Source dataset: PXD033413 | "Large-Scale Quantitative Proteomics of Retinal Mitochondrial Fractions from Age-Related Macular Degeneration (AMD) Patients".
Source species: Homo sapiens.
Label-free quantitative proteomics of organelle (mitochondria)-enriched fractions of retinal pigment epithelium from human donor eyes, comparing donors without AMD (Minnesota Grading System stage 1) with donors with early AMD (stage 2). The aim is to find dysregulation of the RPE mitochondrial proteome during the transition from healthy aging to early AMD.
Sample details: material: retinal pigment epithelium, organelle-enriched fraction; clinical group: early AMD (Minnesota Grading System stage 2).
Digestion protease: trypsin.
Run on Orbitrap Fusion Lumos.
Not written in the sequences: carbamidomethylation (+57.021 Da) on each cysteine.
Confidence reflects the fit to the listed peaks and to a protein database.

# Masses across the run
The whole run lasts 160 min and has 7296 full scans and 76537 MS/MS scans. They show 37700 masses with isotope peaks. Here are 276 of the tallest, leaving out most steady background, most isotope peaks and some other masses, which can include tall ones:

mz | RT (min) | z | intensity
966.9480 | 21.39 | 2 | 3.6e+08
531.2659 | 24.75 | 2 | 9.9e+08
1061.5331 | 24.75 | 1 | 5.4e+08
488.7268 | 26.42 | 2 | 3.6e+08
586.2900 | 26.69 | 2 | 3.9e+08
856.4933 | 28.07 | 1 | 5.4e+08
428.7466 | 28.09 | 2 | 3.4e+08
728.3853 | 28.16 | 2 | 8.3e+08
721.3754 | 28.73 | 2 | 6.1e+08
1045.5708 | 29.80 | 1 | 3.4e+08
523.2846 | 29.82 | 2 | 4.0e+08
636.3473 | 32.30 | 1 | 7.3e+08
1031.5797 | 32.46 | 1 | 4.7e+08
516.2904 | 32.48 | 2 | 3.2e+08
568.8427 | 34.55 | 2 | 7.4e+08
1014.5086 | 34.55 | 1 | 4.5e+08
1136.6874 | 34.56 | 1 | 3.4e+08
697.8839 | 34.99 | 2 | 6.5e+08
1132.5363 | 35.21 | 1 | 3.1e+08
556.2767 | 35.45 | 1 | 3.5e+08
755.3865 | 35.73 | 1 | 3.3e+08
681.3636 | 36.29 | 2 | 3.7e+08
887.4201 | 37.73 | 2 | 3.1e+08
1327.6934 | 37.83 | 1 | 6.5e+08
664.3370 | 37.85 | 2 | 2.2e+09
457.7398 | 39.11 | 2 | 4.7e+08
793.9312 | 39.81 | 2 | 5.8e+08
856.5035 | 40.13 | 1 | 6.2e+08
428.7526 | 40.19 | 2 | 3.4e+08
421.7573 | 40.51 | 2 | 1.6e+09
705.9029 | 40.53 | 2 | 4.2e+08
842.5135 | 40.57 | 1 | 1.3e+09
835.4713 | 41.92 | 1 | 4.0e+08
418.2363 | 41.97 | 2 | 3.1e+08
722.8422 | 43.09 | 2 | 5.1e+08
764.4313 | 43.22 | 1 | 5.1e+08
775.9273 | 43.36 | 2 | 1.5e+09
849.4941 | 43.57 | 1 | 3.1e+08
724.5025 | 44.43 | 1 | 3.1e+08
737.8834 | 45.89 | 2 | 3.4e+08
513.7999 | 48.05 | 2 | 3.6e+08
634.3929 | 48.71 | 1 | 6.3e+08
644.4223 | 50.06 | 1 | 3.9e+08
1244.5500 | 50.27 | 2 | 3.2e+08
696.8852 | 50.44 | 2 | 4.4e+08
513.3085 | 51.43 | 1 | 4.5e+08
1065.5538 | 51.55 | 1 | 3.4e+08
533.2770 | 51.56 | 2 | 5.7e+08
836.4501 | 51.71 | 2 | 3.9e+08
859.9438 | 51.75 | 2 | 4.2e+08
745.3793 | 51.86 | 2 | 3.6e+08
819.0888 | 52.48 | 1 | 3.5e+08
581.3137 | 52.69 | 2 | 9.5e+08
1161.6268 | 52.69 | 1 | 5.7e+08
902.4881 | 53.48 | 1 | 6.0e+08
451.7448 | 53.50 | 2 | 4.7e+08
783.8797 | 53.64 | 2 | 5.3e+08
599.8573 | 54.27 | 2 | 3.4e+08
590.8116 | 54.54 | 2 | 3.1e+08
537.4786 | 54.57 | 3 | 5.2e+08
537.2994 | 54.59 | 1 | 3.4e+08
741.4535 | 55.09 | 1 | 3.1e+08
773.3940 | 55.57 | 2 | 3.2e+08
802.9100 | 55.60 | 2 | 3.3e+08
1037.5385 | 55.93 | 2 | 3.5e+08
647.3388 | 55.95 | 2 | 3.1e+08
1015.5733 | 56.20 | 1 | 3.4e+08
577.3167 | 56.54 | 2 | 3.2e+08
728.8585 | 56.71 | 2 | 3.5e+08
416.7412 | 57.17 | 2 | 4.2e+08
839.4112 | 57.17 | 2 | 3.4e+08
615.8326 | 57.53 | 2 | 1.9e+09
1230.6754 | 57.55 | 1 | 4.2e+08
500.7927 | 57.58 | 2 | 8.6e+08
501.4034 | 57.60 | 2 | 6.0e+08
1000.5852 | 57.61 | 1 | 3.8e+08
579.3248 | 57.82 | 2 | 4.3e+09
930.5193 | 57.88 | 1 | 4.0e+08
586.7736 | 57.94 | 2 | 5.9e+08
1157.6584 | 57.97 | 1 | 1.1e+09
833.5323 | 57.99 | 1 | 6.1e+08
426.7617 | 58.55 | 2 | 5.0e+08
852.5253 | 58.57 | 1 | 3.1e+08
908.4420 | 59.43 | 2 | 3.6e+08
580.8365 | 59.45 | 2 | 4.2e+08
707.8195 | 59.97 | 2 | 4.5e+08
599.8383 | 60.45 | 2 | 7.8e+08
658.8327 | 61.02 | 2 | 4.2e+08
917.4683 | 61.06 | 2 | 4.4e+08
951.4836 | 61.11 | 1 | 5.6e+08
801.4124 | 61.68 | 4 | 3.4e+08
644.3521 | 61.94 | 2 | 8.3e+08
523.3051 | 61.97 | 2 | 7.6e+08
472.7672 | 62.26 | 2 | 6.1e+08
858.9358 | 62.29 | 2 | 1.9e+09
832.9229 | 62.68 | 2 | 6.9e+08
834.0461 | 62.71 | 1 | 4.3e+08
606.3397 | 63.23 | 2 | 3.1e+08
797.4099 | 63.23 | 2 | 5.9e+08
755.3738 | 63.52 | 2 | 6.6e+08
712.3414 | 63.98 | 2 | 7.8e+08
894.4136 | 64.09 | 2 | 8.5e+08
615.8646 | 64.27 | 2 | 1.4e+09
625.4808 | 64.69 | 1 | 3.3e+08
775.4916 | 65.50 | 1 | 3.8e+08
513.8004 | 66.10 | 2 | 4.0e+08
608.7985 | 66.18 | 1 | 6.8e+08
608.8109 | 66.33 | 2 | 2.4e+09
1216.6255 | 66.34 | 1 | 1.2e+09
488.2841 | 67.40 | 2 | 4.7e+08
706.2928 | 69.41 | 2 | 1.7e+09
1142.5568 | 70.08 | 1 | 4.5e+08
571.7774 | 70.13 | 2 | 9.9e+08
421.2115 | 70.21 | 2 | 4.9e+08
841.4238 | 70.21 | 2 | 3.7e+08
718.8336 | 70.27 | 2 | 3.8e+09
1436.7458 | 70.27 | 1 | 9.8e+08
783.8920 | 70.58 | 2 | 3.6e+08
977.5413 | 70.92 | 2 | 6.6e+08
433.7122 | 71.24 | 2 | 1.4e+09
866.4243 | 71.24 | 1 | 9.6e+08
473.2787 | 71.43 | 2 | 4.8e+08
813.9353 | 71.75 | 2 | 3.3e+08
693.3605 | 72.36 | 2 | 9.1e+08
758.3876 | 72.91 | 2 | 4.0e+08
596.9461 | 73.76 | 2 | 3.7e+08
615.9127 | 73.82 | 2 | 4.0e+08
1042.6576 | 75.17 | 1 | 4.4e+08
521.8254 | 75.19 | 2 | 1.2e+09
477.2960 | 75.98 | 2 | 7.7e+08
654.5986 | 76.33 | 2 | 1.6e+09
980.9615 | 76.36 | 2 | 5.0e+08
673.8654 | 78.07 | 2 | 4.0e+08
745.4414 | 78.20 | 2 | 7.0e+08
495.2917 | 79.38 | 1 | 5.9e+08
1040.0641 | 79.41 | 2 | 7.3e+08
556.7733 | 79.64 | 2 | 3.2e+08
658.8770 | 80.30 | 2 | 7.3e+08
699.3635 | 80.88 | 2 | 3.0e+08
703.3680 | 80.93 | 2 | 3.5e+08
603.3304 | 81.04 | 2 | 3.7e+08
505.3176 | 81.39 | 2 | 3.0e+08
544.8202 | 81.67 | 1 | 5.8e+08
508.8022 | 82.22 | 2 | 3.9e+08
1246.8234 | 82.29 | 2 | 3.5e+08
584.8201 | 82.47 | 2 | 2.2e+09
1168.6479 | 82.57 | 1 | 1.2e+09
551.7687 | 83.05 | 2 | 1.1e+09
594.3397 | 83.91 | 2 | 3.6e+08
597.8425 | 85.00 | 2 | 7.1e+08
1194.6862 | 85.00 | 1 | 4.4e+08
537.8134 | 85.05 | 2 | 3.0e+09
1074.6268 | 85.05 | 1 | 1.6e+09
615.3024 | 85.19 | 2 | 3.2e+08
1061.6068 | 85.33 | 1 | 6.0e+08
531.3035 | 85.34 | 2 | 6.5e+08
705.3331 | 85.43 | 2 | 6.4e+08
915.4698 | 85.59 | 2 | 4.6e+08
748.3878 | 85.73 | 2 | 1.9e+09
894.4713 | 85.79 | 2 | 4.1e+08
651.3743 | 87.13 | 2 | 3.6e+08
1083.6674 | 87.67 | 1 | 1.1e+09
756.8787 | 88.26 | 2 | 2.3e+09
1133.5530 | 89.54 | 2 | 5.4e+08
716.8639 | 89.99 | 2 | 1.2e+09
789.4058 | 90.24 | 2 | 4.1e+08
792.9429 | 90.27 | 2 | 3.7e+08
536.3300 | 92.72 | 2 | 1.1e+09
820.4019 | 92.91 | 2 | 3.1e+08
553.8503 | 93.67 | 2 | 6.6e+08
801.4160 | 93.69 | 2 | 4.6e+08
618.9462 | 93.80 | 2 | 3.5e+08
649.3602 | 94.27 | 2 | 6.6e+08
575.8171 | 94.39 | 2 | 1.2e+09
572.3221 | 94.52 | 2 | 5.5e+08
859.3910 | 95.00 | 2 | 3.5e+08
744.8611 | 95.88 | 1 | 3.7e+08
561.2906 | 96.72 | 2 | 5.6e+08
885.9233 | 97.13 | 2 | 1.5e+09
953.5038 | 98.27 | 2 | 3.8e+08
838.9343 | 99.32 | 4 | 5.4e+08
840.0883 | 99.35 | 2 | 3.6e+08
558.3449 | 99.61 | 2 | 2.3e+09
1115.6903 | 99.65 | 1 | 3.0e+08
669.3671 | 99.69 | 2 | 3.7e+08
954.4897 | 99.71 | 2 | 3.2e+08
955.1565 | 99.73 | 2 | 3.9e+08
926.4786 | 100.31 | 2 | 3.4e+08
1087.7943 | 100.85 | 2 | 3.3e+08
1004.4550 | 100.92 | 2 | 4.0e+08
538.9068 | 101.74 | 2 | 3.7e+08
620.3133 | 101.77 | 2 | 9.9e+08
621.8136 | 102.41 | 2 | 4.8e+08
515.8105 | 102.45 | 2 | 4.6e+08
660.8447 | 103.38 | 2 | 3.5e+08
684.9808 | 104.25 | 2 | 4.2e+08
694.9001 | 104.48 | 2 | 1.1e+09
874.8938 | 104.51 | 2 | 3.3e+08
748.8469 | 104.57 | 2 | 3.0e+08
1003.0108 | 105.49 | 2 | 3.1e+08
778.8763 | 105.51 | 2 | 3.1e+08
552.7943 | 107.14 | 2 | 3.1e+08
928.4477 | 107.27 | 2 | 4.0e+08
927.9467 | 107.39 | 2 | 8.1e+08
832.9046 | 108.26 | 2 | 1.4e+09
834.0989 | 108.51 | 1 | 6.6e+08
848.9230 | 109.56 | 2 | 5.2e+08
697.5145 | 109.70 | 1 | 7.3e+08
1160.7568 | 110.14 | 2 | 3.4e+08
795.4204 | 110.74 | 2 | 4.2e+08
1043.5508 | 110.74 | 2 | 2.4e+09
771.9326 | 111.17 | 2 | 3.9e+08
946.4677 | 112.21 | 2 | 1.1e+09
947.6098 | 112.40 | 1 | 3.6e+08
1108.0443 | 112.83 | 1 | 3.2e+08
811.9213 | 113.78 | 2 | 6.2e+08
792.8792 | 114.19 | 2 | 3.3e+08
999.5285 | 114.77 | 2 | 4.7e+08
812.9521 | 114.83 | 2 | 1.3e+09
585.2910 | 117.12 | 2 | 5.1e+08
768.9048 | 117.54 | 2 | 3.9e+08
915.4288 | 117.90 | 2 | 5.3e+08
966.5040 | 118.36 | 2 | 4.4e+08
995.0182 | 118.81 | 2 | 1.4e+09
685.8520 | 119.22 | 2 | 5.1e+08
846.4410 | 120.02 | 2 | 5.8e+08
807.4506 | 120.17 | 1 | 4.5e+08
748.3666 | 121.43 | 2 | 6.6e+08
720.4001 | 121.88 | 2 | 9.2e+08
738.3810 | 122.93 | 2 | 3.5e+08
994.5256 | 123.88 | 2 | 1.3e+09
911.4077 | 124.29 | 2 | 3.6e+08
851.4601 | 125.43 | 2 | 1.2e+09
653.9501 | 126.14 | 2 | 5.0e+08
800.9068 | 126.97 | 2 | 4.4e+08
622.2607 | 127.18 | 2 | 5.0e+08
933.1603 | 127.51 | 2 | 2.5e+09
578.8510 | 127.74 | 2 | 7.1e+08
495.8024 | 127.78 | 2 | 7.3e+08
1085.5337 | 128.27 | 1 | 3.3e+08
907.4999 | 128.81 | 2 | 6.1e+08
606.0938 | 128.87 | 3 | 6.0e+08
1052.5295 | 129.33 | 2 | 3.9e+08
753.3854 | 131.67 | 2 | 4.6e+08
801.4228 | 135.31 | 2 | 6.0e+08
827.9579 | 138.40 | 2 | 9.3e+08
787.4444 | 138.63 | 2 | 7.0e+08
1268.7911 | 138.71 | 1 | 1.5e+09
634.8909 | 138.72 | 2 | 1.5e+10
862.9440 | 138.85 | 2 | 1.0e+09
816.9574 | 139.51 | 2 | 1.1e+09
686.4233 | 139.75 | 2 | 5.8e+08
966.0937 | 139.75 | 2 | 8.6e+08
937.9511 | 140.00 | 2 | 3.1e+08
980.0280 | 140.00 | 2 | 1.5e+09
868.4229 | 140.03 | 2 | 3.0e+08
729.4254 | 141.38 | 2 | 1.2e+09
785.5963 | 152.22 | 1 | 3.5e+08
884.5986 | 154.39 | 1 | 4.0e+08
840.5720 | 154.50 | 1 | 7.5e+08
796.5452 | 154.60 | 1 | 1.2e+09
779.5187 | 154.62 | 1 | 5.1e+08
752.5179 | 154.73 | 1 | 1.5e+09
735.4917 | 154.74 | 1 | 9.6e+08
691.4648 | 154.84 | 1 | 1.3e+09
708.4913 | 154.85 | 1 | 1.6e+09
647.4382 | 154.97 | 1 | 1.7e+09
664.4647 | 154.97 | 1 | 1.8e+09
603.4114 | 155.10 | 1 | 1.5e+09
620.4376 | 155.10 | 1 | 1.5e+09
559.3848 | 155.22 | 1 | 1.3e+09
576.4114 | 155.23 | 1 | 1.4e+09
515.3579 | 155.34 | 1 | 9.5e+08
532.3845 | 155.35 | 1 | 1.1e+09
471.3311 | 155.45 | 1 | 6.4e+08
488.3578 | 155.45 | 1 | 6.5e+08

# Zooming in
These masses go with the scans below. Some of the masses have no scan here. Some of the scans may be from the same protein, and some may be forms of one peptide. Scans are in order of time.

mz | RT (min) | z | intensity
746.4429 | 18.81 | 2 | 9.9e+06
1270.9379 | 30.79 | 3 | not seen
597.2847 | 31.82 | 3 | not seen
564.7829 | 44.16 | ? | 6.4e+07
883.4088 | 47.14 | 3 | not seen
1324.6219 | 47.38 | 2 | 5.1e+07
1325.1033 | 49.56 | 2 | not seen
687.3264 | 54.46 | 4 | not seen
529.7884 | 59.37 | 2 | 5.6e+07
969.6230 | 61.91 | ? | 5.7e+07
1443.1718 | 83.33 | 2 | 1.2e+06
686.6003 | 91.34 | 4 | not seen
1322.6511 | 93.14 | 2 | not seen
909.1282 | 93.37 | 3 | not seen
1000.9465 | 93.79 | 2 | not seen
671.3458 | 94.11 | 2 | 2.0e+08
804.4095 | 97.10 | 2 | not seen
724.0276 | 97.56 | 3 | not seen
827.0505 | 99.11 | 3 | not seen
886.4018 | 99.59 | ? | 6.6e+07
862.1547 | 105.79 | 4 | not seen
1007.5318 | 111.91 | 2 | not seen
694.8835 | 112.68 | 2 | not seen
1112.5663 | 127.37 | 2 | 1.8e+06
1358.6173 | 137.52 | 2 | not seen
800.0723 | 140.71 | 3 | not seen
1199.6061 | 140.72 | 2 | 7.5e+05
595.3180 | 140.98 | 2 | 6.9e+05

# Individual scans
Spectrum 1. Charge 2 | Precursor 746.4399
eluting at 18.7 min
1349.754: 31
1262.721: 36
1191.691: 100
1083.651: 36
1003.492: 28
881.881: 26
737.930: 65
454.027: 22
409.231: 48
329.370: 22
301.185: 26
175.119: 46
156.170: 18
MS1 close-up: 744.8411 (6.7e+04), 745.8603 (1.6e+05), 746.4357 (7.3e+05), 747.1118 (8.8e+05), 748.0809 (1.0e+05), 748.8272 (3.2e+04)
Suggested sequence: TAKPKPTKKAEHR - possible, 60%
From: Triadin (TRDN, Q13061), if the peptide is right
What each peak is:
175.12 y1
301.19 b3
737.93 precursor-17^2
1191.69 y10

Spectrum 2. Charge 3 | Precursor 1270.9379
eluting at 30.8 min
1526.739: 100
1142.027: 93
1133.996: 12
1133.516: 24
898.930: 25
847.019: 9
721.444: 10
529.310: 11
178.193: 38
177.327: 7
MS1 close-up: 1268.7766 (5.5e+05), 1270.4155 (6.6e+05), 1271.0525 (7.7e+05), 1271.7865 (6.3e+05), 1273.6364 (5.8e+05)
Suggested sequence: GGLWCFGGNGLPYAESFGEVPSATVEM(ox)FCLEAIVK picked at isotope +2 - unlikely, 30%; else GGLWCFGGN(deam)GLPYAESFGEVPSATVEM(ox)FCLEAIVK picked at isotope +1 - unlikely, 10%
Either deamidation, or the instrument picked a heavier isotope.
From: Protein SERAC1 (SERAC1, Q96JX3), if the peptide is right
What each peak is, taking the likeliest candidate:
1526.74 y13

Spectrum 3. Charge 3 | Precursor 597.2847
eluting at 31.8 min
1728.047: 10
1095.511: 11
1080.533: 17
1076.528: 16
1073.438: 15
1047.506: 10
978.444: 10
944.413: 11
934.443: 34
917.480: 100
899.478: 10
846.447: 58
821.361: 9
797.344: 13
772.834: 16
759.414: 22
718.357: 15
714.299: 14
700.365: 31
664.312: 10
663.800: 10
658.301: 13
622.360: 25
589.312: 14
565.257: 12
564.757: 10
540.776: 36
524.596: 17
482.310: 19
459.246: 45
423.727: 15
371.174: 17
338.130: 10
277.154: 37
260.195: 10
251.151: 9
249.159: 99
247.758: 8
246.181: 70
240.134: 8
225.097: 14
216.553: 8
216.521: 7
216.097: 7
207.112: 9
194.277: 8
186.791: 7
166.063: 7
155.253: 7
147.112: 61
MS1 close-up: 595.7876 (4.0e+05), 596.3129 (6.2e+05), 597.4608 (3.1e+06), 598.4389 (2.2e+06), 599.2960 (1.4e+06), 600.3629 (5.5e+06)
Suggested sequence: MSHGGPFTEEKVEDVK - probable, 90%
From: Solute carrier family 15 member 4 (SLC15A4, Q8N697)
What each peak is:
147.11 y1
246.18 y2
338.13 b3-18
423.73 y7^2
524.60 y14^3
589.31 y5
714.30 b7
772.83 b14^2
797.34 b8-18
846.45 y7
1073.44 b10
1076.53 y9

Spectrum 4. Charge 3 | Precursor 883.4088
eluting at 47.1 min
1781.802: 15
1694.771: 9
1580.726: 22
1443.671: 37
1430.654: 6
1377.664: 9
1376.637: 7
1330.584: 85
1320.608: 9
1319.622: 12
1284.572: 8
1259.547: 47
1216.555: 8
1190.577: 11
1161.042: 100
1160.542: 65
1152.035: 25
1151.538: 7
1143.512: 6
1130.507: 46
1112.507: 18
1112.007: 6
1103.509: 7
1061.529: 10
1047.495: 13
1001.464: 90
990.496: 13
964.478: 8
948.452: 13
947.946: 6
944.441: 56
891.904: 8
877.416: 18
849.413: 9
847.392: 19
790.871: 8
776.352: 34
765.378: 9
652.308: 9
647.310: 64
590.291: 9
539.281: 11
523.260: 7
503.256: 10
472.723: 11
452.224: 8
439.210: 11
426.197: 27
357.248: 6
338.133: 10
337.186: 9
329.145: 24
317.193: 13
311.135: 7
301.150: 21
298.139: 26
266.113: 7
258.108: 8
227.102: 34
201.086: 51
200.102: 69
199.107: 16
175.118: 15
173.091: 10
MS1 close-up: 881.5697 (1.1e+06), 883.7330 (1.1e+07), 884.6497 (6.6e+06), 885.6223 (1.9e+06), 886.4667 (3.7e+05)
Suggested sequence: GAAEPEAQLSNHLAEEGPAEGSGEAAR - confident, 99%
From: Chloride intracellular channel protein 6 (CLIC6, Q96NY7)
What each peak is:
173.09 int AE-28
175.12 y1
199.11 int EP-28
200.10 b3
201.09 int AE
227.10 int EP
258.11 int AEG
298.14 int AEP
301.15 a4
311.14 b4-18
317.19 y3
329.15 b4
426.20 b5
452.22 int LSNH
472.72 y10^2
503.26 y5
539.28 int PEAQL
590.29 y6
647.31 y7
776.35 y8
790.87 y16^2
847.39 y9
849.41 b9-18
944.44 y10
947.95 y19^2
948.45 y19^2 M+1
1001.46 y11
1047.50 y21^2
1103.51 y22-17^2
1112.01 y22^2
1130.51 y12
1151.54 y23-18^2
1152.04 y23-17^2
1160.54 y23^2
1161.04 y23^2 M+1
1216.56 y24-17^2
1259.55 y13
1330.58 y14
1443.67 y15
1580.73 y16
1694.77 y17
1781.80 y18

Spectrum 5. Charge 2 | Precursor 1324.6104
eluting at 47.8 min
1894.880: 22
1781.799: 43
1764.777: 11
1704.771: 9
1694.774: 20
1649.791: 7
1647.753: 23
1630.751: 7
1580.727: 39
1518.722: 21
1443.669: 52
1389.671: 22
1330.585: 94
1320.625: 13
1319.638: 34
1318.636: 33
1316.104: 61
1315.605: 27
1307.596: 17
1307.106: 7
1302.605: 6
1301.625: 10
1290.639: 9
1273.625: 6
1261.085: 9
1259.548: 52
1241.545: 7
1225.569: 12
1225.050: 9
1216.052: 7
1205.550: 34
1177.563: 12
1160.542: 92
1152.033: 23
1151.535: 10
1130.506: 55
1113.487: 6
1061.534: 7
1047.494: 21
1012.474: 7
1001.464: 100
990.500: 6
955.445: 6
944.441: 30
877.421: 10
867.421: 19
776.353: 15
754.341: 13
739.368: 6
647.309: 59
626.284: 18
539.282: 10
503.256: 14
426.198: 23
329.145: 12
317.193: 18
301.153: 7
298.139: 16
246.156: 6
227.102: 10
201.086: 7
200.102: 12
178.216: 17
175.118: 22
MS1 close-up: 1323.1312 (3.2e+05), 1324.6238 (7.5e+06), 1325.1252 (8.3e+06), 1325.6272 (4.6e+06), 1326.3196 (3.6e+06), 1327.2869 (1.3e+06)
The same neutral mass as scan 4, at another charge. Shared peaks include scan 4's y13, y14, y15, y16, y17, y18, y21^2 and y23^2.
Suggested sequence: GAAEPEAQLSNHLAEEGPAEGSGEAAR - confident, 99%
From: Chloride intracellular channel protein 6 (CLIC6, Q96NY7)
What each peak is:
175.12 y1
200.10 b3
201.09 int AE
227.10 int EP
246.16 y2
298.14 int AEP
317.19 y3
329.15 b4
426.20 b5
503.26 y5
539.28 int PEAQL
647.31 y7
754.34 b8
776.35 y8
867.42 b9
944.44 y10
1001.46 y11
1047.49 y21^2
1113.49 y12-17
1130.51 y12
1151.54 y23-18^2
1152.03 y23-17^2
1160.54 y23^2
1177.56 a12
1205.55 b12
1216.05 y24-18^2
1241.55 y13-18
1259.55 y13
1290.64 a13
1315.61 precursor-18^2
1316.10 precursor-17^2
1318.64 b13
1319.64 b13 M+1
1330.59 y14
1389.67 b14
1443.67 y15
1518.72 b15
1580.73 y16
1647.75 b16
1694.77 y17
1704.77 b17
1764.78 y18-17
1781.80 y18
1894.88 y19

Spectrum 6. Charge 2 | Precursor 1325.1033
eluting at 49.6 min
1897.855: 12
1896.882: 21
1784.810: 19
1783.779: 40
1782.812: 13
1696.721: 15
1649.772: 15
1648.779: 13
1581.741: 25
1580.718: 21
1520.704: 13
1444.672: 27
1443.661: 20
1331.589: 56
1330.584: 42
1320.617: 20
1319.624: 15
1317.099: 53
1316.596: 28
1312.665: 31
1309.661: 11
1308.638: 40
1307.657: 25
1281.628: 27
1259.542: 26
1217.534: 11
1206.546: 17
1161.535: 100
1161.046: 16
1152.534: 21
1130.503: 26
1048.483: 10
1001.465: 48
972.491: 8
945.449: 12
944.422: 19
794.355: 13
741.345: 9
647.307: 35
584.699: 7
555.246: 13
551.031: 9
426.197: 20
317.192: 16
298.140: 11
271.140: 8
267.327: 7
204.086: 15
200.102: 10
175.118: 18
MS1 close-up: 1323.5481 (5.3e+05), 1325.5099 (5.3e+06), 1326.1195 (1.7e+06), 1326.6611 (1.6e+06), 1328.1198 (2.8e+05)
Relative to scan 5, the neutral mass is about 0.99 Da heavier. Shared peaks include scan 5's y3, y7, y11, y12, y13, y14, y15 and y16. Shifted by that mass, divided by the ion's charge: scan 5's b12 to 1206.55, b13 to 1319.62, y18 to 1782.81, y23^2 to 1161.05.
Suggested sequence: GAAEPEAQLSN(deam)HLAEEGPAEGSGEAAR - probable, 90%
From: Chloride intracellular channel protein 6 (CLIC6, Q96NY7)
What each peak is:
175.12 y1
200.10 b3
298.14 int AEP
317.19 y3
426.20 b5
555.25 b6
647.31 y7
1001.47 y11
1130.50 y12
1152.53 y23-17^2
1161.05 y23^2
1206.55 b12
1259.54 y13
1316.60 precursor-17^2
1317.10 precursor-17^2 M+1
1319.62 b13
1320.62 b13 M+1
1330.58 y14
1331.59 y14 M+1
1443.66 y15
1444.67 y15 M+1
1580.72 y16
1782.81 y18
1784.81 b18-18

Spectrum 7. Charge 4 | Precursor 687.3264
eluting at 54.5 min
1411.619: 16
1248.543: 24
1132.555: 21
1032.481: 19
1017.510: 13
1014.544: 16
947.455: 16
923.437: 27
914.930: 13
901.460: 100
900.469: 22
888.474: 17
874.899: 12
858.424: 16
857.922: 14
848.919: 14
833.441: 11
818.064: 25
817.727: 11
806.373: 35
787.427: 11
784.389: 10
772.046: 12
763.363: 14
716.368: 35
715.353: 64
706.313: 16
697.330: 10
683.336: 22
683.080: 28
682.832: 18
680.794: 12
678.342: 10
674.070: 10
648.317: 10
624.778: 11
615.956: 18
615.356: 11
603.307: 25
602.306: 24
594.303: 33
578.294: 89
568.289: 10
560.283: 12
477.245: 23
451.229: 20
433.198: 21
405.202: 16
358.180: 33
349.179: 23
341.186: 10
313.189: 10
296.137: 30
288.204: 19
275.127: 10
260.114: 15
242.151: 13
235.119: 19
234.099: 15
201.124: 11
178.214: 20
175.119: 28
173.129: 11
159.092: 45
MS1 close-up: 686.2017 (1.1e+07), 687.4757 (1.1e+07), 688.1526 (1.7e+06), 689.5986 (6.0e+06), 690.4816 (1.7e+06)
Suggested sequence: GTHHGLLANPHSIYSEMWHTQSSR - confident, 99%
From: Iron-sulfur clusters transporter ABCB7, mitochondrial (ABCB7, O75027)
What each peak is:
159.09 imm. W
173.13 int SI-28
175.12 y1
201.12 int SI
235.12 int PH
275.13 int HH
296.14 b3
349.18 y3
358.18 y6^2
405.20 a4
433.20 b4
451.23 b9^2
477.25 y4
560.28 y5-18
568.29 b11^2
578.29 y5
603.31 b6
615.96 b17^3
624.78 y10^2
682.83 precursor-18^4
683.08 precursor-17^4
683.34 precursor-17^4 M+1
697.33 y6-18
706.31 y11^2
715.35 y6
772.05 y20^3
784.39 b15-18^2
787.43 b8
806.37 y13^2
817.73 y21^3
818.06 y21^3 M+1
848.92 b16-18^2
857.92 b16^2
858.42 b16^2 M+1
874.90 y14^2
901.46 b9
914.93 b17-17^2
923.44 b17^2
1032.48 y8
1248.54 y10
1411.62 y11

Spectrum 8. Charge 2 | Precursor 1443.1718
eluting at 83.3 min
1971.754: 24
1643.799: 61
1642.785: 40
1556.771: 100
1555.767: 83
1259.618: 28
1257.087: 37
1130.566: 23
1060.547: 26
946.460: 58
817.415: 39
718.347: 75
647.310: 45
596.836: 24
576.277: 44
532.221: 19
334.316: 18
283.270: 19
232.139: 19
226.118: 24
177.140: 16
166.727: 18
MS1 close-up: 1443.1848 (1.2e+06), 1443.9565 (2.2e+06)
Suggested sequence: VSGEPQQ(deam)SGDGSLSPQAEAIEVAAGESAGR - unlikely, 35%; else VSGEPQ(deam)QSGDGSLSPQAEAIEVAAGESAGR - unlikely, 35%; else VSGEPQQSGDGSLSPQ(deam)AEAIEVAAGESAGR - unlikely, 10%
Same sequence; the site is what is uncertain.
From: Chloride intracellular channel protein 6 (CLIC6, Q96NY7), if the peptide is right
What each peak is, taking the likeliest candidate:
226.12 b3-18
232.14 y2
576.28 y6
647.31 y7
718.35 y8
817.42 y9
946.46 y10
1130.57 y12
1257.09 y26^2
1259.62 y13
1555.77 y16
1556.77 y16 M+1
1642.79 y17
1643.80 y17 M+1

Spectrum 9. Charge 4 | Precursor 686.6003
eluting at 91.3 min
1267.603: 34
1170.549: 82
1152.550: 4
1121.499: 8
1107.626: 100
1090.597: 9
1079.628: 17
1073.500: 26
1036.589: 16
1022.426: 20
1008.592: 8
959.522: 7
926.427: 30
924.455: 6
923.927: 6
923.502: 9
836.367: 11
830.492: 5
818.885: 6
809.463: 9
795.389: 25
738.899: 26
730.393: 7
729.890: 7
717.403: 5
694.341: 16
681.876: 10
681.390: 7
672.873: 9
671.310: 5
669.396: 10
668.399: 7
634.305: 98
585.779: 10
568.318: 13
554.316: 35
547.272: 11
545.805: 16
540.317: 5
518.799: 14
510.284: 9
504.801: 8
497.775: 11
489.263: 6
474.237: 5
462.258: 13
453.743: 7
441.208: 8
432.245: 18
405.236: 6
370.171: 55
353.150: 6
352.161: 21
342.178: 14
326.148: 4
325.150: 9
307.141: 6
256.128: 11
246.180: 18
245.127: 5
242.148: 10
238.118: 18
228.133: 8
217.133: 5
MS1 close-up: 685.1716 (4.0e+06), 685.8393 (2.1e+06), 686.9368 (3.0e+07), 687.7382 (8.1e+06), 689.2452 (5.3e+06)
Suggested sequence: RKPADLQNLAPGTNPPFMTFDGEVK - confident, 99%
From: Chloride intracellular channel protein 6 (CLIC6, Q96NY7)
What each peak is:
217.13 int PF-28
228.13 int NL
238.12 int PGT-18
242.15 int LQ
245.13 int PF
246.18 y2
256.13 int PGT
370.17 int PGTN
405.24 b7^2
432.25 y4
453.74 b8-17^2
462.26 b8^2
510.28 b9-17^2
518.80 b9^2
545.81 b10-17^2
547.27 y5
554.32 b10^2
568.32 b5
585.78 y10^2
634.31 y11^2
672.87 b13-18^2
681.88 b13^2
694.34 y6
729.89 b14-18^2
730.39 b14-17^2
738.90 b14^2
795.39 y7
809.46 b7
818.89 y15^2
923.50 b8
926.43 y8
1008.59 a9
1036.59 b9
1073.50 y9
1079.63 a10
1090.60 b10-17
1107.63 b10
1170.55 y10
1267.60 y11

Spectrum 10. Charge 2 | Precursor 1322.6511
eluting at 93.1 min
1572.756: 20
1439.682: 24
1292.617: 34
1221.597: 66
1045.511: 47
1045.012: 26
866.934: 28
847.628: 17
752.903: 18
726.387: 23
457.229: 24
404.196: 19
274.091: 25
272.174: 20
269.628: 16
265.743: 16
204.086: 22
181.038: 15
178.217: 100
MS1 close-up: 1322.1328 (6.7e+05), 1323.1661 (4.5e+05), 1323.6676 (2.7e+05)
Suggested sequence: LDLDVPDSGPPVFAPSNHVSEAQPR - probable, 90%
From: Pleckstrin homology domain-containing family O member 2 (PLEKHO2, Q8TD55)
What each peak is:
272.17 y2
457.23 b4
866.93 y16^2
1045.01 y20^2
1045.51 y20^2 M+1
1221.60 y11
1292.62 y12
1439.68 y13

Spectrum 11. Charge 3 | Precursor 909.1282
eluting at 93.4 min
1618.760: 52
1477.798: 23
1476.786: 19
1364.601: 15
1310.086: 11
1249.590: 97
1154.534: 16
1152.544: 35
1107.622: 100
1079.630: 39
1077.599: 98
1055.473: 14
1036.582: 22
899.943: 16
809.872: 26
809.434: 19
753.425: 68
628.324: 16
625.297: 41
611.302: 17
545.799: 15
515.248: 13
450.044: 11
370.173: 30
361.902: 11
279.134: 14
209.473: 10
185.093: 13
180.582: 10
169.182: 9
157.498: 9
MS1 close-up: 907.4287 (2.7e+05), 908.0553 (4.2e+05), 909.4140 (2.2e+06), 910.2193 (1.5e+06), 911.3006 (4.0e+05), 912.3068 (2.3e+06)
Suggested sequence: RKPADLQNLAPGTNPPFMTFD(-h2o)GEVK - unlikely, 25%; else RKPADLQNLAPGTNPPFMT(-h2o)FDGEVK - unlikely, 10%
Same sequence; the site is what is uncertain.
From: Chloride intracellular channel protein 6 (CLIC6, Q96NY7), if the peptide is right
What each peak is, taking the likeliest candidate:
370.17 int PGTN
545.80 b10-17^2
625.30 y11^2
809.87 y15^2
1036.58 b9
1055.47 y9
1079.63 a10
1107.62 b10
1152.54 y10
1249.59 y11
1476.79 b14
1477.80 b14 M+1
1618.76 y15

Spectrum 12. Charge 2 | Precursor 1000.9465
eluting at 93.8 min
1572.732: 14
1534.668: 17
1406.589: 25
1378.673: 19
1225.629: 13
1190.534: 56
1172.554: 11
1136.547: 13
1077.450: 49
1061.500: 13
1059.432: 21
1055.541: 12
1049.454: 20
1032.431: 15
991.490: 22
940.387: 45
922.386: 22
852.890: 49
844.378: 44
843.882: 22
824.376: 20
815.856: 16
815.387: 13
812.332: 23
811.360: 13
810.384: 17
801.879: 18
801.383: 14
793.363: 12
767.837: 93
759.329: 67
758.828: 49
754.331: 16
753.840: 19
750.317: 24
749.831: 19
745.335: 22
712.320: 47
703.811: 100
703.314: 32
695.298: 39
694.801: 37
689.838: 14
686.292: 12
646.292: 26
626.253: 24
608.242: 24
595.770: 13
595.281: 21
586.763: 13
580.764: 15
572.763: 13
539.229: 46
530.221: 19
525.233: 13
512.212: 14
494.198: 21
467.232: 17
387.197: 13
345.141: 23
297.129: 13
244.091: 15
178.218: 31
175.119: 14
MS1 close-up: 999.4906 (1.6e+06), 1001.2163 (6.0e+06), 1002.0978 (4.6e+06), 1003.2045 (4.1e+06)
Suggested sequence: EGSTHNWQHITDQIGMF - confident, 99%
From: Aspartate aminotransferase, mitochondrial (GOT2, P00505)
What each peak is:
244.09 int DQ
297.13 y2
345.14 int TDQ
467.23 y4
494.20 b5-18
512.21 b5
530.22 b9-18^2
539.23 b9^2
586.76 b10-18^2
595.28 y5
595.77 b10^2
608.24 b6-18
626.25 b6
646.29 b11^2
694.80 b12-18^2
695.30 b12-17^2
703.81 b12^2
745.34 y12^2
758.83 b13-18^2
759.33 b13-17^2
767.84 b13^2
793.36 y7-18
811.36 y7
812.33 b7
815.39 b14-18^2
815.86 b14-17^2
824.38 b14^2
843.88 b15-18^2
844.38 b15-17^2
852.89 b15^2
922.39 b8-18
940.39 b8
1049.45 a9
1059.43 b9-18
1061.50 y9
1077.45 b9
1172.55 y10-17
1190.53 b10
1406.59 b12
1534.67 b13

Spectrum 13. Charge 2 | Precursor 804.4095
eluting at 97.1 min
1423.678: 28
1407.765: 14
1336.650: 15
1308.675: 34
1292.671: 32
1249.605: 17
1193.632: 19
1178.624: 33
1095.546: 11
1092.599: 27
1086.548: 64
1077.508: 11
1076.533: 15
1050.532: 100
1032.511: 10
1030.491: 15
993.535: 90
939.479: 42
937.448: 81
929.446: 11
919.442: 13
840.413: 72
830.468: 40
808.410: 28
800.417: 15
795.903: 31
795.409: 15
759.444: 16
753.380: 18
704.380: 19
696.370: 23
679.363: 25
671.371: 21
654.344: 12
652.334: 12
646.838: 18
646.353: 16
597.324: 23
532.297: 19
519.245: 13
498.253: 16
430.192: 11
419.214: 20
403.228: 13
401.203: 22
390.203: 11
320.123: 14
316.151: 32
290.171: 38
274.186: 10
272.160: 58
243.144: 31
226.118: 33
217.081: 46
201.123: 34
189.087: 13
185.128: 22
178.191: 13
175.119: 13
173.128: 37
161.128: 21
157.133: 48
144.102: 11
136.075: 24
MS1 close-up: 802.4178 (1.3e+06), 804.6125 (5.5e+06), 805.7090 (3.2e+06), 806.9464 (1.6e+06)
Suggested sequence: TDVNKIEEFLEEK(me) - probable, 85%
From: Chloride intracellular channel protein 6 (CLIC6, Q96NY7)
What each peak is:
144.10 y1-17
161.13 y1
189.09 a2
217.08 b2
243.14 int NK
272.16 y2-18
290.17 y2
316.15 b3
390.20 int EFL
401.20 y3-18
419.21 y3
430.19 b4
519.25 int IEEF
532.30 y4
646.84 y10^2
654.34 b6-17
671.37 b6
679.36 y5
696.37 y11^2
795.41 precursor-18^2
795.90 precursor-17^2
800.42 b7
808.41 y6
919.44 y7-18
929.45 b8
937.45 y7
1032.51 y8-18
1050.53 y8
1076.53 b9
1178.62 y9
1292.67 y10

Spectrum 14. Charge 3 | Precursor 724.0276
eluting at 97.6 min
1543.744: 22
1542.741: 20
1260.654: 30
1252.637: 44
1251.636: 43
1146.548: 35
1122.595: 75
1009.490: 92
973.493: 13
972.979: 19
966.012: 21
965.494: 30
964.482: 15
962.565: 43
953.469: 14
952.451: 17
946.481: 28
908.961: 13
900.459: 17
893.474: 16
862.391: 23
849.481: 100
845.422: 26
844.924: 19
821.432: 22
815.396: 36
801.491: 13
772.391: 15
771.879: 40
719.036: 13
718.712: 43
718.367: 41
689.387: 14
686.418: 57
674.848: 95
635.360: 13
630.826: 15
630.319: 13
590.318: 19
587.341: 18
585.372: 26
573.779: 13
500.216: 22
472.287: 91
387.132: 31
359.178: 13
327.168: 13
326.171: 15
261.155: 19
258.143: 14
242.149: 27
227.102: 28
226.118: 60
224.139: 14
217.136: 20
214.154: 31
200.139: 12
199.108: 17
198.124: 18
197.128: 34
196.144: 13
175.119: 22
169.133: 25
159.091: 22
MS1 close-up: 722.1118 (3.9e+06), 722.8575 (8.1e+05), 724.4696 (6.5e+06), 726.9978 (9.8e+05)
Suggested sequence: PQTTISPADLHGMWYPTVR - confident, 99%
From: Conserved oligomeric Golgi complex subunit 3 (COG3, Q96JB2)
What each peak is:
159.09 imm. W
175.12 y1
198.12 a2
226.12 b2
327.17 b3
472.29 y4
573.78 y9^2
630.32 y10^2
630.83 y10^2 M+1
771.88 y13^2
815.40 y14^2
821.43 y6
964.48 y17-17^2
972.98 y17^2
1009.49 y8
1146.55 y9
1542.74 y13
1543.74 y13 M+1

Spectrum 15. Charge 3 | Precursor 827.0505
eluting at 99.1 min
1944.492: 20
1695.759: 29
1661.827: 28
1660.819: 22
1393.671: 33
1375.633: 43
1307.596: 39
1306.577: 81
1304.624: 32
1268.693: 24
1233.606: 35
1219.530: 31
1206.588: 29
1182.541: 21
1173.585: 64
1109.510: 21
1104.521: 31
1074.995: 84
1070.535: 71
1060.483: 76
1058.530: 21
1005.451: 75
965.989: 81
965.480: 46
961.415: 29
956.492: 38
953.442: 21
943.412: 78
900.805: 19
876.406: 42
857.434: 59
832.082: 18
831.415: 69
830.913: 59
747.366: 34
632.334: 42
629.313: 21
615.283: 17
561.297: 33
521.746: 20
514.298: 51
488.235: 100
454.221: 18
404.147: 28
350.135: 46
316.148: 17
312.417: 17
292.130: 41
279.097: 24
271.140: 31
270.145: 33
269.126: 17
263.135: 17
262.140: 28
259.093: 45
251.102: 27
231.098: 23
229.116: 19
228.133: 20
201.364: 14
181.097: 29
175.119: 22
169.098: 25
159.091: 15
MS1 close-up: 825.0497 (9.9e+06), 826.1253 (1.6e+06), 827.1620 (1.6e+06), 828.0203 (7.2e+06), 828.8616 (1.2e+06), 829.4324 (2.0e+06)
Suggested sequence: ERVDDSTGTVISDVEEDAGELSR - confident, 99%
From: Afadin- and alpha-actinin-binding protein (SSX2IP, Q9Y2D8)
What each peak is:
175.12 y1
269.13 b2-17
316.15 int ISD
521.75 b10-18^2
561.30 y5
615.28 b5
632.33 y6
747.37 y7
876.41 y8
943.41 b9-18
961.42 b9
1005.45 y9
1060.48 b10
1104.52 y10
1109.51 b21^2
1173.59 b11
1219.53 y11
1306.58 y12
1375.63 b13
Likely co-fragmented peptide: EEYQPATPGLGMFVEVKDPEDK [z=3] - b2 259.09, y2 262.14, y4 488.24, y9 1058.53, y12 1393.67, y15 1660.82

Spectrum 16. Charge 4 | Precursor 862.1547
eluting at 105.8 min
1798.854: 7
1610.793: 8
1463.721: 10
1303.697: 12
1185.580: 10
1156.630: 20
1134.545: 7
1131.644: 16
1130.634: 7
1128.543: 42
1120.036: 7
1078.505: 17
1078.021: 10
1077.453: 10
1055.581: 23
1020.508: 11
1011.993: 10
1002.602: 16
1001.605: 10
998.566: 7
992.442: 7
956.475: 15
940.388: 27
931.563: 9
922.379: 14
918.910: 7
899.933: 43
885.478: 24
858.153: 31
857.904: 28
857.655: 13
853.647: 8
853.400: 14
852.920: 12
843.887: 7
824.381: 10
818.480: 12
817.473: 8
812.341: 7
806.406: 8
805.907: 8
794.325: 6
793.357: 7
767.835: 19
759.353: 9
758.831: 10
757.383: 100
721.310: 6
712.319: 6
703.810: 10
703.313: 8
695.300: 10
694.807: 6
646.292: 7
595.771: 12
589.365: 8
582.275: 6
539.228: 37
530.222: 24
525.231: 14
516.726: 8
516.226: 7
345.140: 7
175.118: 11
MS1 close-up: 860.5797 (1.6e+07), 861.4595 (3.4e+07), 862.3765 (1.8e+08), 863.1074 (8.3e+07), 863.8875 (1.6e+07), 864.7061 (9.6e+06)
Against scan 12, the neutral mass is about 1444.71 Da heavier. The peaks in common include that scan's b8, b9, b9^2, b10^2, b11^2, b12^2, b13^2 and b14^2.
Suggested sequence: EGSTHNWQHITDQIGMFCFTGLKPEQVER - confident, 99%
From: Aspartate aminotransferase, mitochondrial (GOT2, P00505)
What each peak is:
175.12 y1
345.14 int TDQ
530.22 b9-18^2
539.23 b9^2
595.77 b10^2
646.29 b11^2
694.81 b12-18^2
695.30 b12-17^2
703.81 b12^2
757.38 y6
758.83 b13-18^2
767.84 b13^2
794.33 b7-18
805.91 y13^2
806.41 y13^2 M+1
812.34 b7
824.38 b14^2
843.89 b15-18^2
857.66 precursor-18^4
857.90 precursor-17^4
858.15 precursor-17^4 M+1
885.48 y7
899.93 y15^2
922.38 b8-18
940.39 b8
956.48 y16^2
998.57 y8
1011.99 y17-17^2
1020.51 y17^2
1055.58 y9
1077.45 b9
1078.02 y18^2
1120.04 y19-17^2
1128.54 y19^2
1156.63 y10
1303.70 y11
1463.72 y12
1610.79 y13
1798.85 y15
Likely co-fragmented peptide: GFGSDKEAILDIITSR [z=2] - y5 589.37, b7 721.31, y7 817.47, y9 1001.61, y10 1130.63

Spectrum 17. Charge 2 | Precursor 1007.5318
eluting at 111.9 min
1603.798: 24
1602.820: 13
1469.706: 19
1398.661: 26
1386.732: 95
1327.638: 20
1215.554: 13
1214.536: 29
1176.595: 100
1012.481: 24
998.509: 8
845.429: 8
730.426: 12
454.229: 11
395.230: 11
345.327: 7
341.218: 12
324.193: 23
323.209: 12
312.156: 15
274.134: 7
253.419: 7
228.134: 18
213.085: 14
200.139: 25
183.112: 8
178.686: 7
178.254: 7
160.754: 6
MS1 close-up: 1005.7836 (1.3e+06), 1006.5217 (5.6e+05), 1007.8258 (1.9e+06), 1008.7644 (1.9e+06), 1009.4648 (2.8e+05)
Suggested sequence: QVLASEPIPFSDLQQVSR - probable, 90%
From: Ragulator complex protein LAMTOR1 (LAMTOR1, Q6IAA8)
What each peak is:
200.14 a2
228.13 b2
323.21 b3-18
324.19 b3-17
341.22 b3
395.23 b4-17
730.43 y6
998.51 precursor-18^2
1176.60 y10
1386.73 y12
1602.82 y14

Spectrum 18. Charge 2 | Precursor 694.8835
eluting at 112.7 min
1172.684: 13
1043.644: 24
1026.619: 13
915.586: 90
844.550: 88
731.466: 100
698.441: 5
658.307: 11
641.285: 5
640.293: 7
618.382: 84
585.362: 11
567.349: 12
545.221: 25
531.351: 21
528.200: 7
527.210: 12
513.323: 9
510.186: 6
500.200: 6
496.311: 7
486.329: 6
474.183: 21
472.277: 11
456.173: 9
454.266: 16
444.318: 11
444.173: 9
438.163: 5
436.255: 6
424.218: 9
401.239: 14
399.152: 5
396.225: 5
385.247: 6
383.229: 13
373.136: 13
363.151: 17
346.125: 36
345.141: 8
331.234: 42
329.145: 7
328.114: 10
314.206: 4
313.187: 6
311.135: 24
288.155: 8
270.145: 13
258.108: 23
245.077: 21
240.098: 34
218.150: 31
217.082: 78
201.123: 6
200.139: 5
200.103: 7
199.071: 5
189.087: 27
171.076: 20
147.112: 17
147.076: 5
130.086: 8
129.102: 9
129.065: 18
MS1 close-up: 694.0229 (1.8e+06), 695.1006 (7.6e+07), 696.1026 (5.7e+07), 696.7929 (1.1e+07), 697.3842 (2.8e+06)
Suggested sequence: TDEQALLSSILAK - confident, 99%
From: Ragulator complex protein LAMTOR1 (LAMTOR1, Q6IAA8)
What each peak is:
129.10 y1-18
130.09 y1-17
147.11 y1
189.09 a2
199.07 b2-18
200.10 int QA
200.14 y2-18
201.12 y2-17
217.08 b2
218.15 y2
240.10 int EQ-18
245.08 int DE
258.11 int EQ
270.15 int LSS-18
288.16 int LSS
311.14 int EQA-18
313.19 int QAL
314.21 y3-17
328.11 b3-18
329.15 int EQA
331.23 y3
346.13 b3
373.14 int DEQ
385.25 int ALLS
401.24 int LLSS
444.17 int DEQA
444.32 y4
456.17 b4-18
474.18 b4
513.32 y10-18^2
527.21 b5-18
531.35 y5
545.22 b5
618.38 y6
640.29 b6-18
658.31 b6
731.47 y7
844.55 y8
915.59 y9
1026.62 y10-17
1043.64 y10
1172.68 y11

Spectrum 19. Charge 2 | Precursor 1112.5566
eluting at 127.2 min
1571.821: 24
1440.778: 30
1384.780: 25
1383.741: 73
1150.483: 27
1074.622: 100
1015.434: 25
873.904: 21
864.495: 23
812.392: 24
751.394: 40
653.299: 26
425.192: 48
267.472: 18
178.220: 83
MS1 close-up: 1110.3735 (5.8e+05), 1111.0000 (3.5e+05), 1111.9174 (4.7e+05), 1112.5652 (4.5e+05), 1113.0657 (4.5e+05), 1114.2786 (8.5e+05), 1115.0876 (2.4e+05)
Suggested sequence: WTHVEMGPPDPILGVTEAFK - probable, 90%
From: Aspartate aminotransferase, mitochondrial (GOT2, P00505)
What each peak is:
425.19 b3
653.30 b5
751.39 y7
864.50 y8
1074.62 y10
1150.48 b10
1383.74 y13
1440.78 y14
1571.82 y15

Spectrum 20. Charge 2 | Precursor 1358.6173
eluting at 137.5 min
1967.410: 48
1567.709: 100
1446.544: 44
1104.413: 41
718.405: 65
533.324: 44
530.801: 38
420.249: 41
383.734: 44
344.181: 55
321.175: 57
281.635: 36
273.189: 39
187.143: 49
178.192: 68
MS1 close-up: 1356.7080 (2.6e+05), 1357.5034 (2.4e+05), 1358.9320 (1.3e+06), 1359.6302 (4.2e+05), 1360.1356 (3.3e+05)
Suggested sequence: TIELSDDDFLGECECTLGQIVSSK - probable, 90%
From: Copine-3 (CPNE3, O75131)
What each peak is:
187.14 a2
321.18 y3
344.18 b3
420.25 y4
533.32 y5
718.41 y7
1567.71 y14

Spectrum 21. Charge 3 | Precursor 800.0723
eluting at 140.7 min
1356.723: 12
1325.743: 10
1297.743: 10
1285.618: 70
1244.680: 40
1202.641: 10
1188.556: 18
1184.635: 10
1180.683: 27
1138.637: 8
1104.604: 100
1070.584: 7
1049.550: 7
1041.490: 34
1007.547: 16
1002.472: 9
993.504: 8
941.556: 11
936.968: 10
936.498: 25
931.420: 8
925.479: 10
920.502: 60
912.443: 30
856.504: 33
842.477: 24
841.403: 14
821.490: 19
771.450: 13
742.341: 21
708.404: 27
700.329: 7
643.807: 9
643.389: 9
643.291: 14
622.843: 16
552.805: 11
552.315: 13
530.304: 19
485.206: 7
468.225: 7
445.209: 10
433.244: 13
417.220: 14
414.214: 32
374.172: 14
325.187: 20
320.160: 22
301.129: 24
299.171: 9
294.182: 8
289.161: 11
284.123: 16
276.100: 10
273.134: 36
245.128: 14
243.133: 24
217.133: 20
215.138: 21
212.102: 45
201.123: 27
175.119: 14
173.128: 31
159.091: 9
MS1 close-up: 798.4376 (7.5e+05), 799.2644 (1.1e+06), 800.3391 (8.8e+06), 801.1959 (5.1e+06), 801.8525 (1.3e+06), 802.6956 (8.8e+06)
Suggested sequence: NWLLFACHATNEVAQLIQGGR - confident, 99%
From: Mitochondrial pyruvate carrier 1 (MPC1, Q9Y5U8)
What each peak is:
159.09 imm. W
175.12 y1
273.13 a2
289.16 y3
299.17 int VAQ
301.13 b2
414.21 b3
417.22 y4
530.30 y5
643.39 y6
771.45 y7
842.48 y8
941.56 y9
1049.55 y19^2
1070.58 y10
1184.64 y11
1356.72 y13

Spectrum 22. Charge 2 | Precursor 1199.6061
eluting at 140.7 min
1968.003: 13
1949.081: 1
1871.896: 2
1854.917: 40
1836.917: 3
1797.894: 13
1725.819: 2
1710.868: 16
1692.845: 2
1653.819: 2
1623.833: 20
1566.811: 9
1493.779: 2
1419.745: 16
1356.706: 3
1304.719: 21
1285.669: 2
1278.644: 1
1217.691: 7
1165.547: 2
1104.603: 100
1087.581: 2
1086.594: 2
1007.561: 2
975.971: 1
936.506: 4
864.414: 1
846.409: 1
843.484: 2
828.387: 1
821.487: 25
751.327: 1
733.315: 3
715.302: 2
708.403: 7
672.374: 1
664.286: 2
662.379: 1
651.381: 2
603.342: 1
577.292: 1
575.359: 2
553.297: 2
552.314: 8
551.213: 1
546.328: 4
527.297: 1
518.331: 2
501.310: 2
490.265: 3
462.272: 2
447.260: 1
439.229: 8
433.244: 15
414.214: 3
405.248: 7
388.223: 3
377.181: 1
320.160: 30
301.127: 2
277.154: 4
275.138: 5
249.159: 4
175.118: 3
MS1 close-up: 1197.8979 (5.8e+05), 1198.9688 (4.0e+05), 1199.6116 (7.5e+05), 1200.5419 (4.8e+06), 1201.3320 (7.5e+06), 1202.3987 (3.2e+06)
Same neutral mass as scan 21, at another charge and at about the same time. Shared peaks include scan 21's b2, b3, y1 and y13.
Suggested sequence: NWLLFACHATNEVAQLIQGGR - probable, 90%
From: Mitochondrial pyruvate carrier 1 (MPC1, Q9Y5U8)
What each peak is:
175.12 y1
301.13 b2
414.21 b3
527.30 b4
1285.67 y12
1356.71 y13
1493.78 y14
1653.82 y15
1854.92 y17-17
1871.90 y17
1968.00 y18-17

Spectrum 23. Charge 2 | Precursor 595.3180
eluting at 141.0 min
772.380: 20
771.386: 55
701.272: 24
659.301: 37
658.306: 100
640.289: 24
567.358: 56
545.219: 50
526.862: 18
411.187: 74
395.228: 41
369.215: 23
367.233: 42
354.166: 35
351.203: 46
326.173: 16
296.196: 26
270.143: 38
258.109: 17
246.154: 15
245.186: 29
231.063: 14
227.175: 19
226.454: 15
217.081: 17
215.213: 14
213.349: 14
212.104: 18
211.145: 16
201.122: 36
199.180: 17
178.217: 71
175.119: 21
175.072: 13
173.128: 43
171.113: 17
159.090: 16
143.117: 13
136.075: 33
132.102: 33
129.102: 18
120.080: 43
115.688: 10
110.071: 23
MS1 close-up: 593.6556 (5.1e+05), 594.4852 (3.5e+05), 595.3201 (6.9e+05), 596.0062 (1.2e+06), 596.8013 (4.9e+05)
Relative to scan 18, the neutral mass is about 199.13 Da lighter. Shared peaks include scan 18's b2, b5 and b6. Moved by the same mass: scan 18's y3 to 132.10 (y1 here), y4 to 245.19 (y2 here).
Suggested sequence: TDEQALLSSIL - confident, 99%
From: Ragulator complex protein LAMTOR1 (LAMTOR1, Q6IAA8)
What each peak is:
132.10 y1
217.08 b2
227.18 y2-18
245.19 y2
545.22 b5
640.29 b6-18
658.31 b6
771.39 b7

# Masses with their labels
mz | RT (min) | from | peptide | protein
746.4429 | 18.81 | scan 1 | TAKPKPTKKAEHR (uncertain) | TRDN, if the peptide is right
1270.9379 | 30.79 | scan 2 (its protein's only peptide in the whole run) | GGLWCFGGNGLPYAESFGEVPSATVEM(ox)FCLEAIVK picked at isotope +2 (only a guess) | SERAC1, if the peptide is right (rests on one peptide)
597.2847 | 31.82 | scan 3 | MSHGGPFTEEKVEDVK | SLC15A4
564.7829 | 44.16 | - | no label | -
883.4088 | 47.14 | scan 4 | GAAEPEAQLSNHLAEEGPAEGSGEAAR | CLIC6
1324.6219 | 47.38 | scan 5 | GAAEPEAQLSNHLAEEGPAEGSGEAAR | CLIC6
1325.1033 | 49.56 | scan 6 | GAAEPEAQLSN(deam)HLAEEGPAEGSGEAAR | CLIC6
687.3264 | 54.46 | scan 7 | GTHHGLLANPHSIYSEMWHTQSSR | ABCB7
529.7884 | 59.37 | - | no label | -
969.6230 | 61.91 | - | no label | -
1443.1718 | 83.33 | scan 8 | VSGEPQQ(deam)SGDGSLSPQAEAIEVAAGESAGR (only a guess) | CLIC6, if the peptide is right
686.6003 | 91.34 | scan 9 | RKPADLQNLAPGTNPPFMTFDGEVK | CLIC6
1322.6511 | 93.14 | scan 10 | LDLDVPDSGPPVFAPSNHVSEAQPR | PLEKHO2
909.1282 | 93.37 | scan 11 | RKPADLQNLAPGTNPPFMTFD(-h2o)GEVK (only a guess) | CLIC6, if the peptide is right
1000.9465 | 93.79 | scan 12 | EGSTHNWQHITDQIGMF | GOT2
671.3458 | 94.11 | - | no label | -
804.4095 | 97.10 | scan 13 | TDVNKIEEFLEEK(me) | CLIC6
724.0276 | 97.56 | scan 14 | PQTTISPADLHGMWYPTVR | COG3
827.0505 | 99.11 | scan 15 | ERVDDSTGTVISDVEEDAGELSR | SSX2IP
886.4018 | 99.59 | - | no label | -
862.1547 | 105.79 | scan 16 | EGSTHNWQHITDQIGMFCFTGLKPEQVER | GOT2
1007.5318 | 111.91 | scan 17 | QVLASEPIPFSDLQQVSR | LAMTOR1
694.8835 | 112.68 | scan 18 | TDEQALLSSILAK | LAMTOR1
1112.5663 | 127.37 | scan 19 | WTHVEMGPPDPILGVTEAFK | GOT2
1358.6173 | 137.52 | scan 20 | TIELSDDDFLGECECTLGQIVSSK | CPNE3
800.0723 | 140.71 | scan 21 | NWLLFACHATNEVAQLIQGGR | MPC1
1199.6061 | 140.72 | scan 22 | NWLLFACHATNEVAQLIQGGR | MPC1
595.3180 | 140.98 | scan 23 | TDEQALLSSIL | LAMTOR1

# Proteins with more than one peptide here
- Scans 4, 5, 6, 9 and 13: 3 peptides of Chloride intracellular channel protein 6 (CLIC6, Q96NY7). These scans cover residues 405-431 and 513-550 of its 704 residues. Scans 8 and 11 may belong here too.
- Scans 12, 16 and 19: 3 peptides of Aspartate aminotransferase, mitochondrial (GOT2, P00505). These scans cover residues 33-52 and 365-393 of its 430 residues.
- Scans 17, 18 and 23: 3 peptides of Ragulator complex protein LAMTOR1 (LAMTOR1, Q6IAA8). These scans cover residues 48-60 and 117-134 of its 161 residues.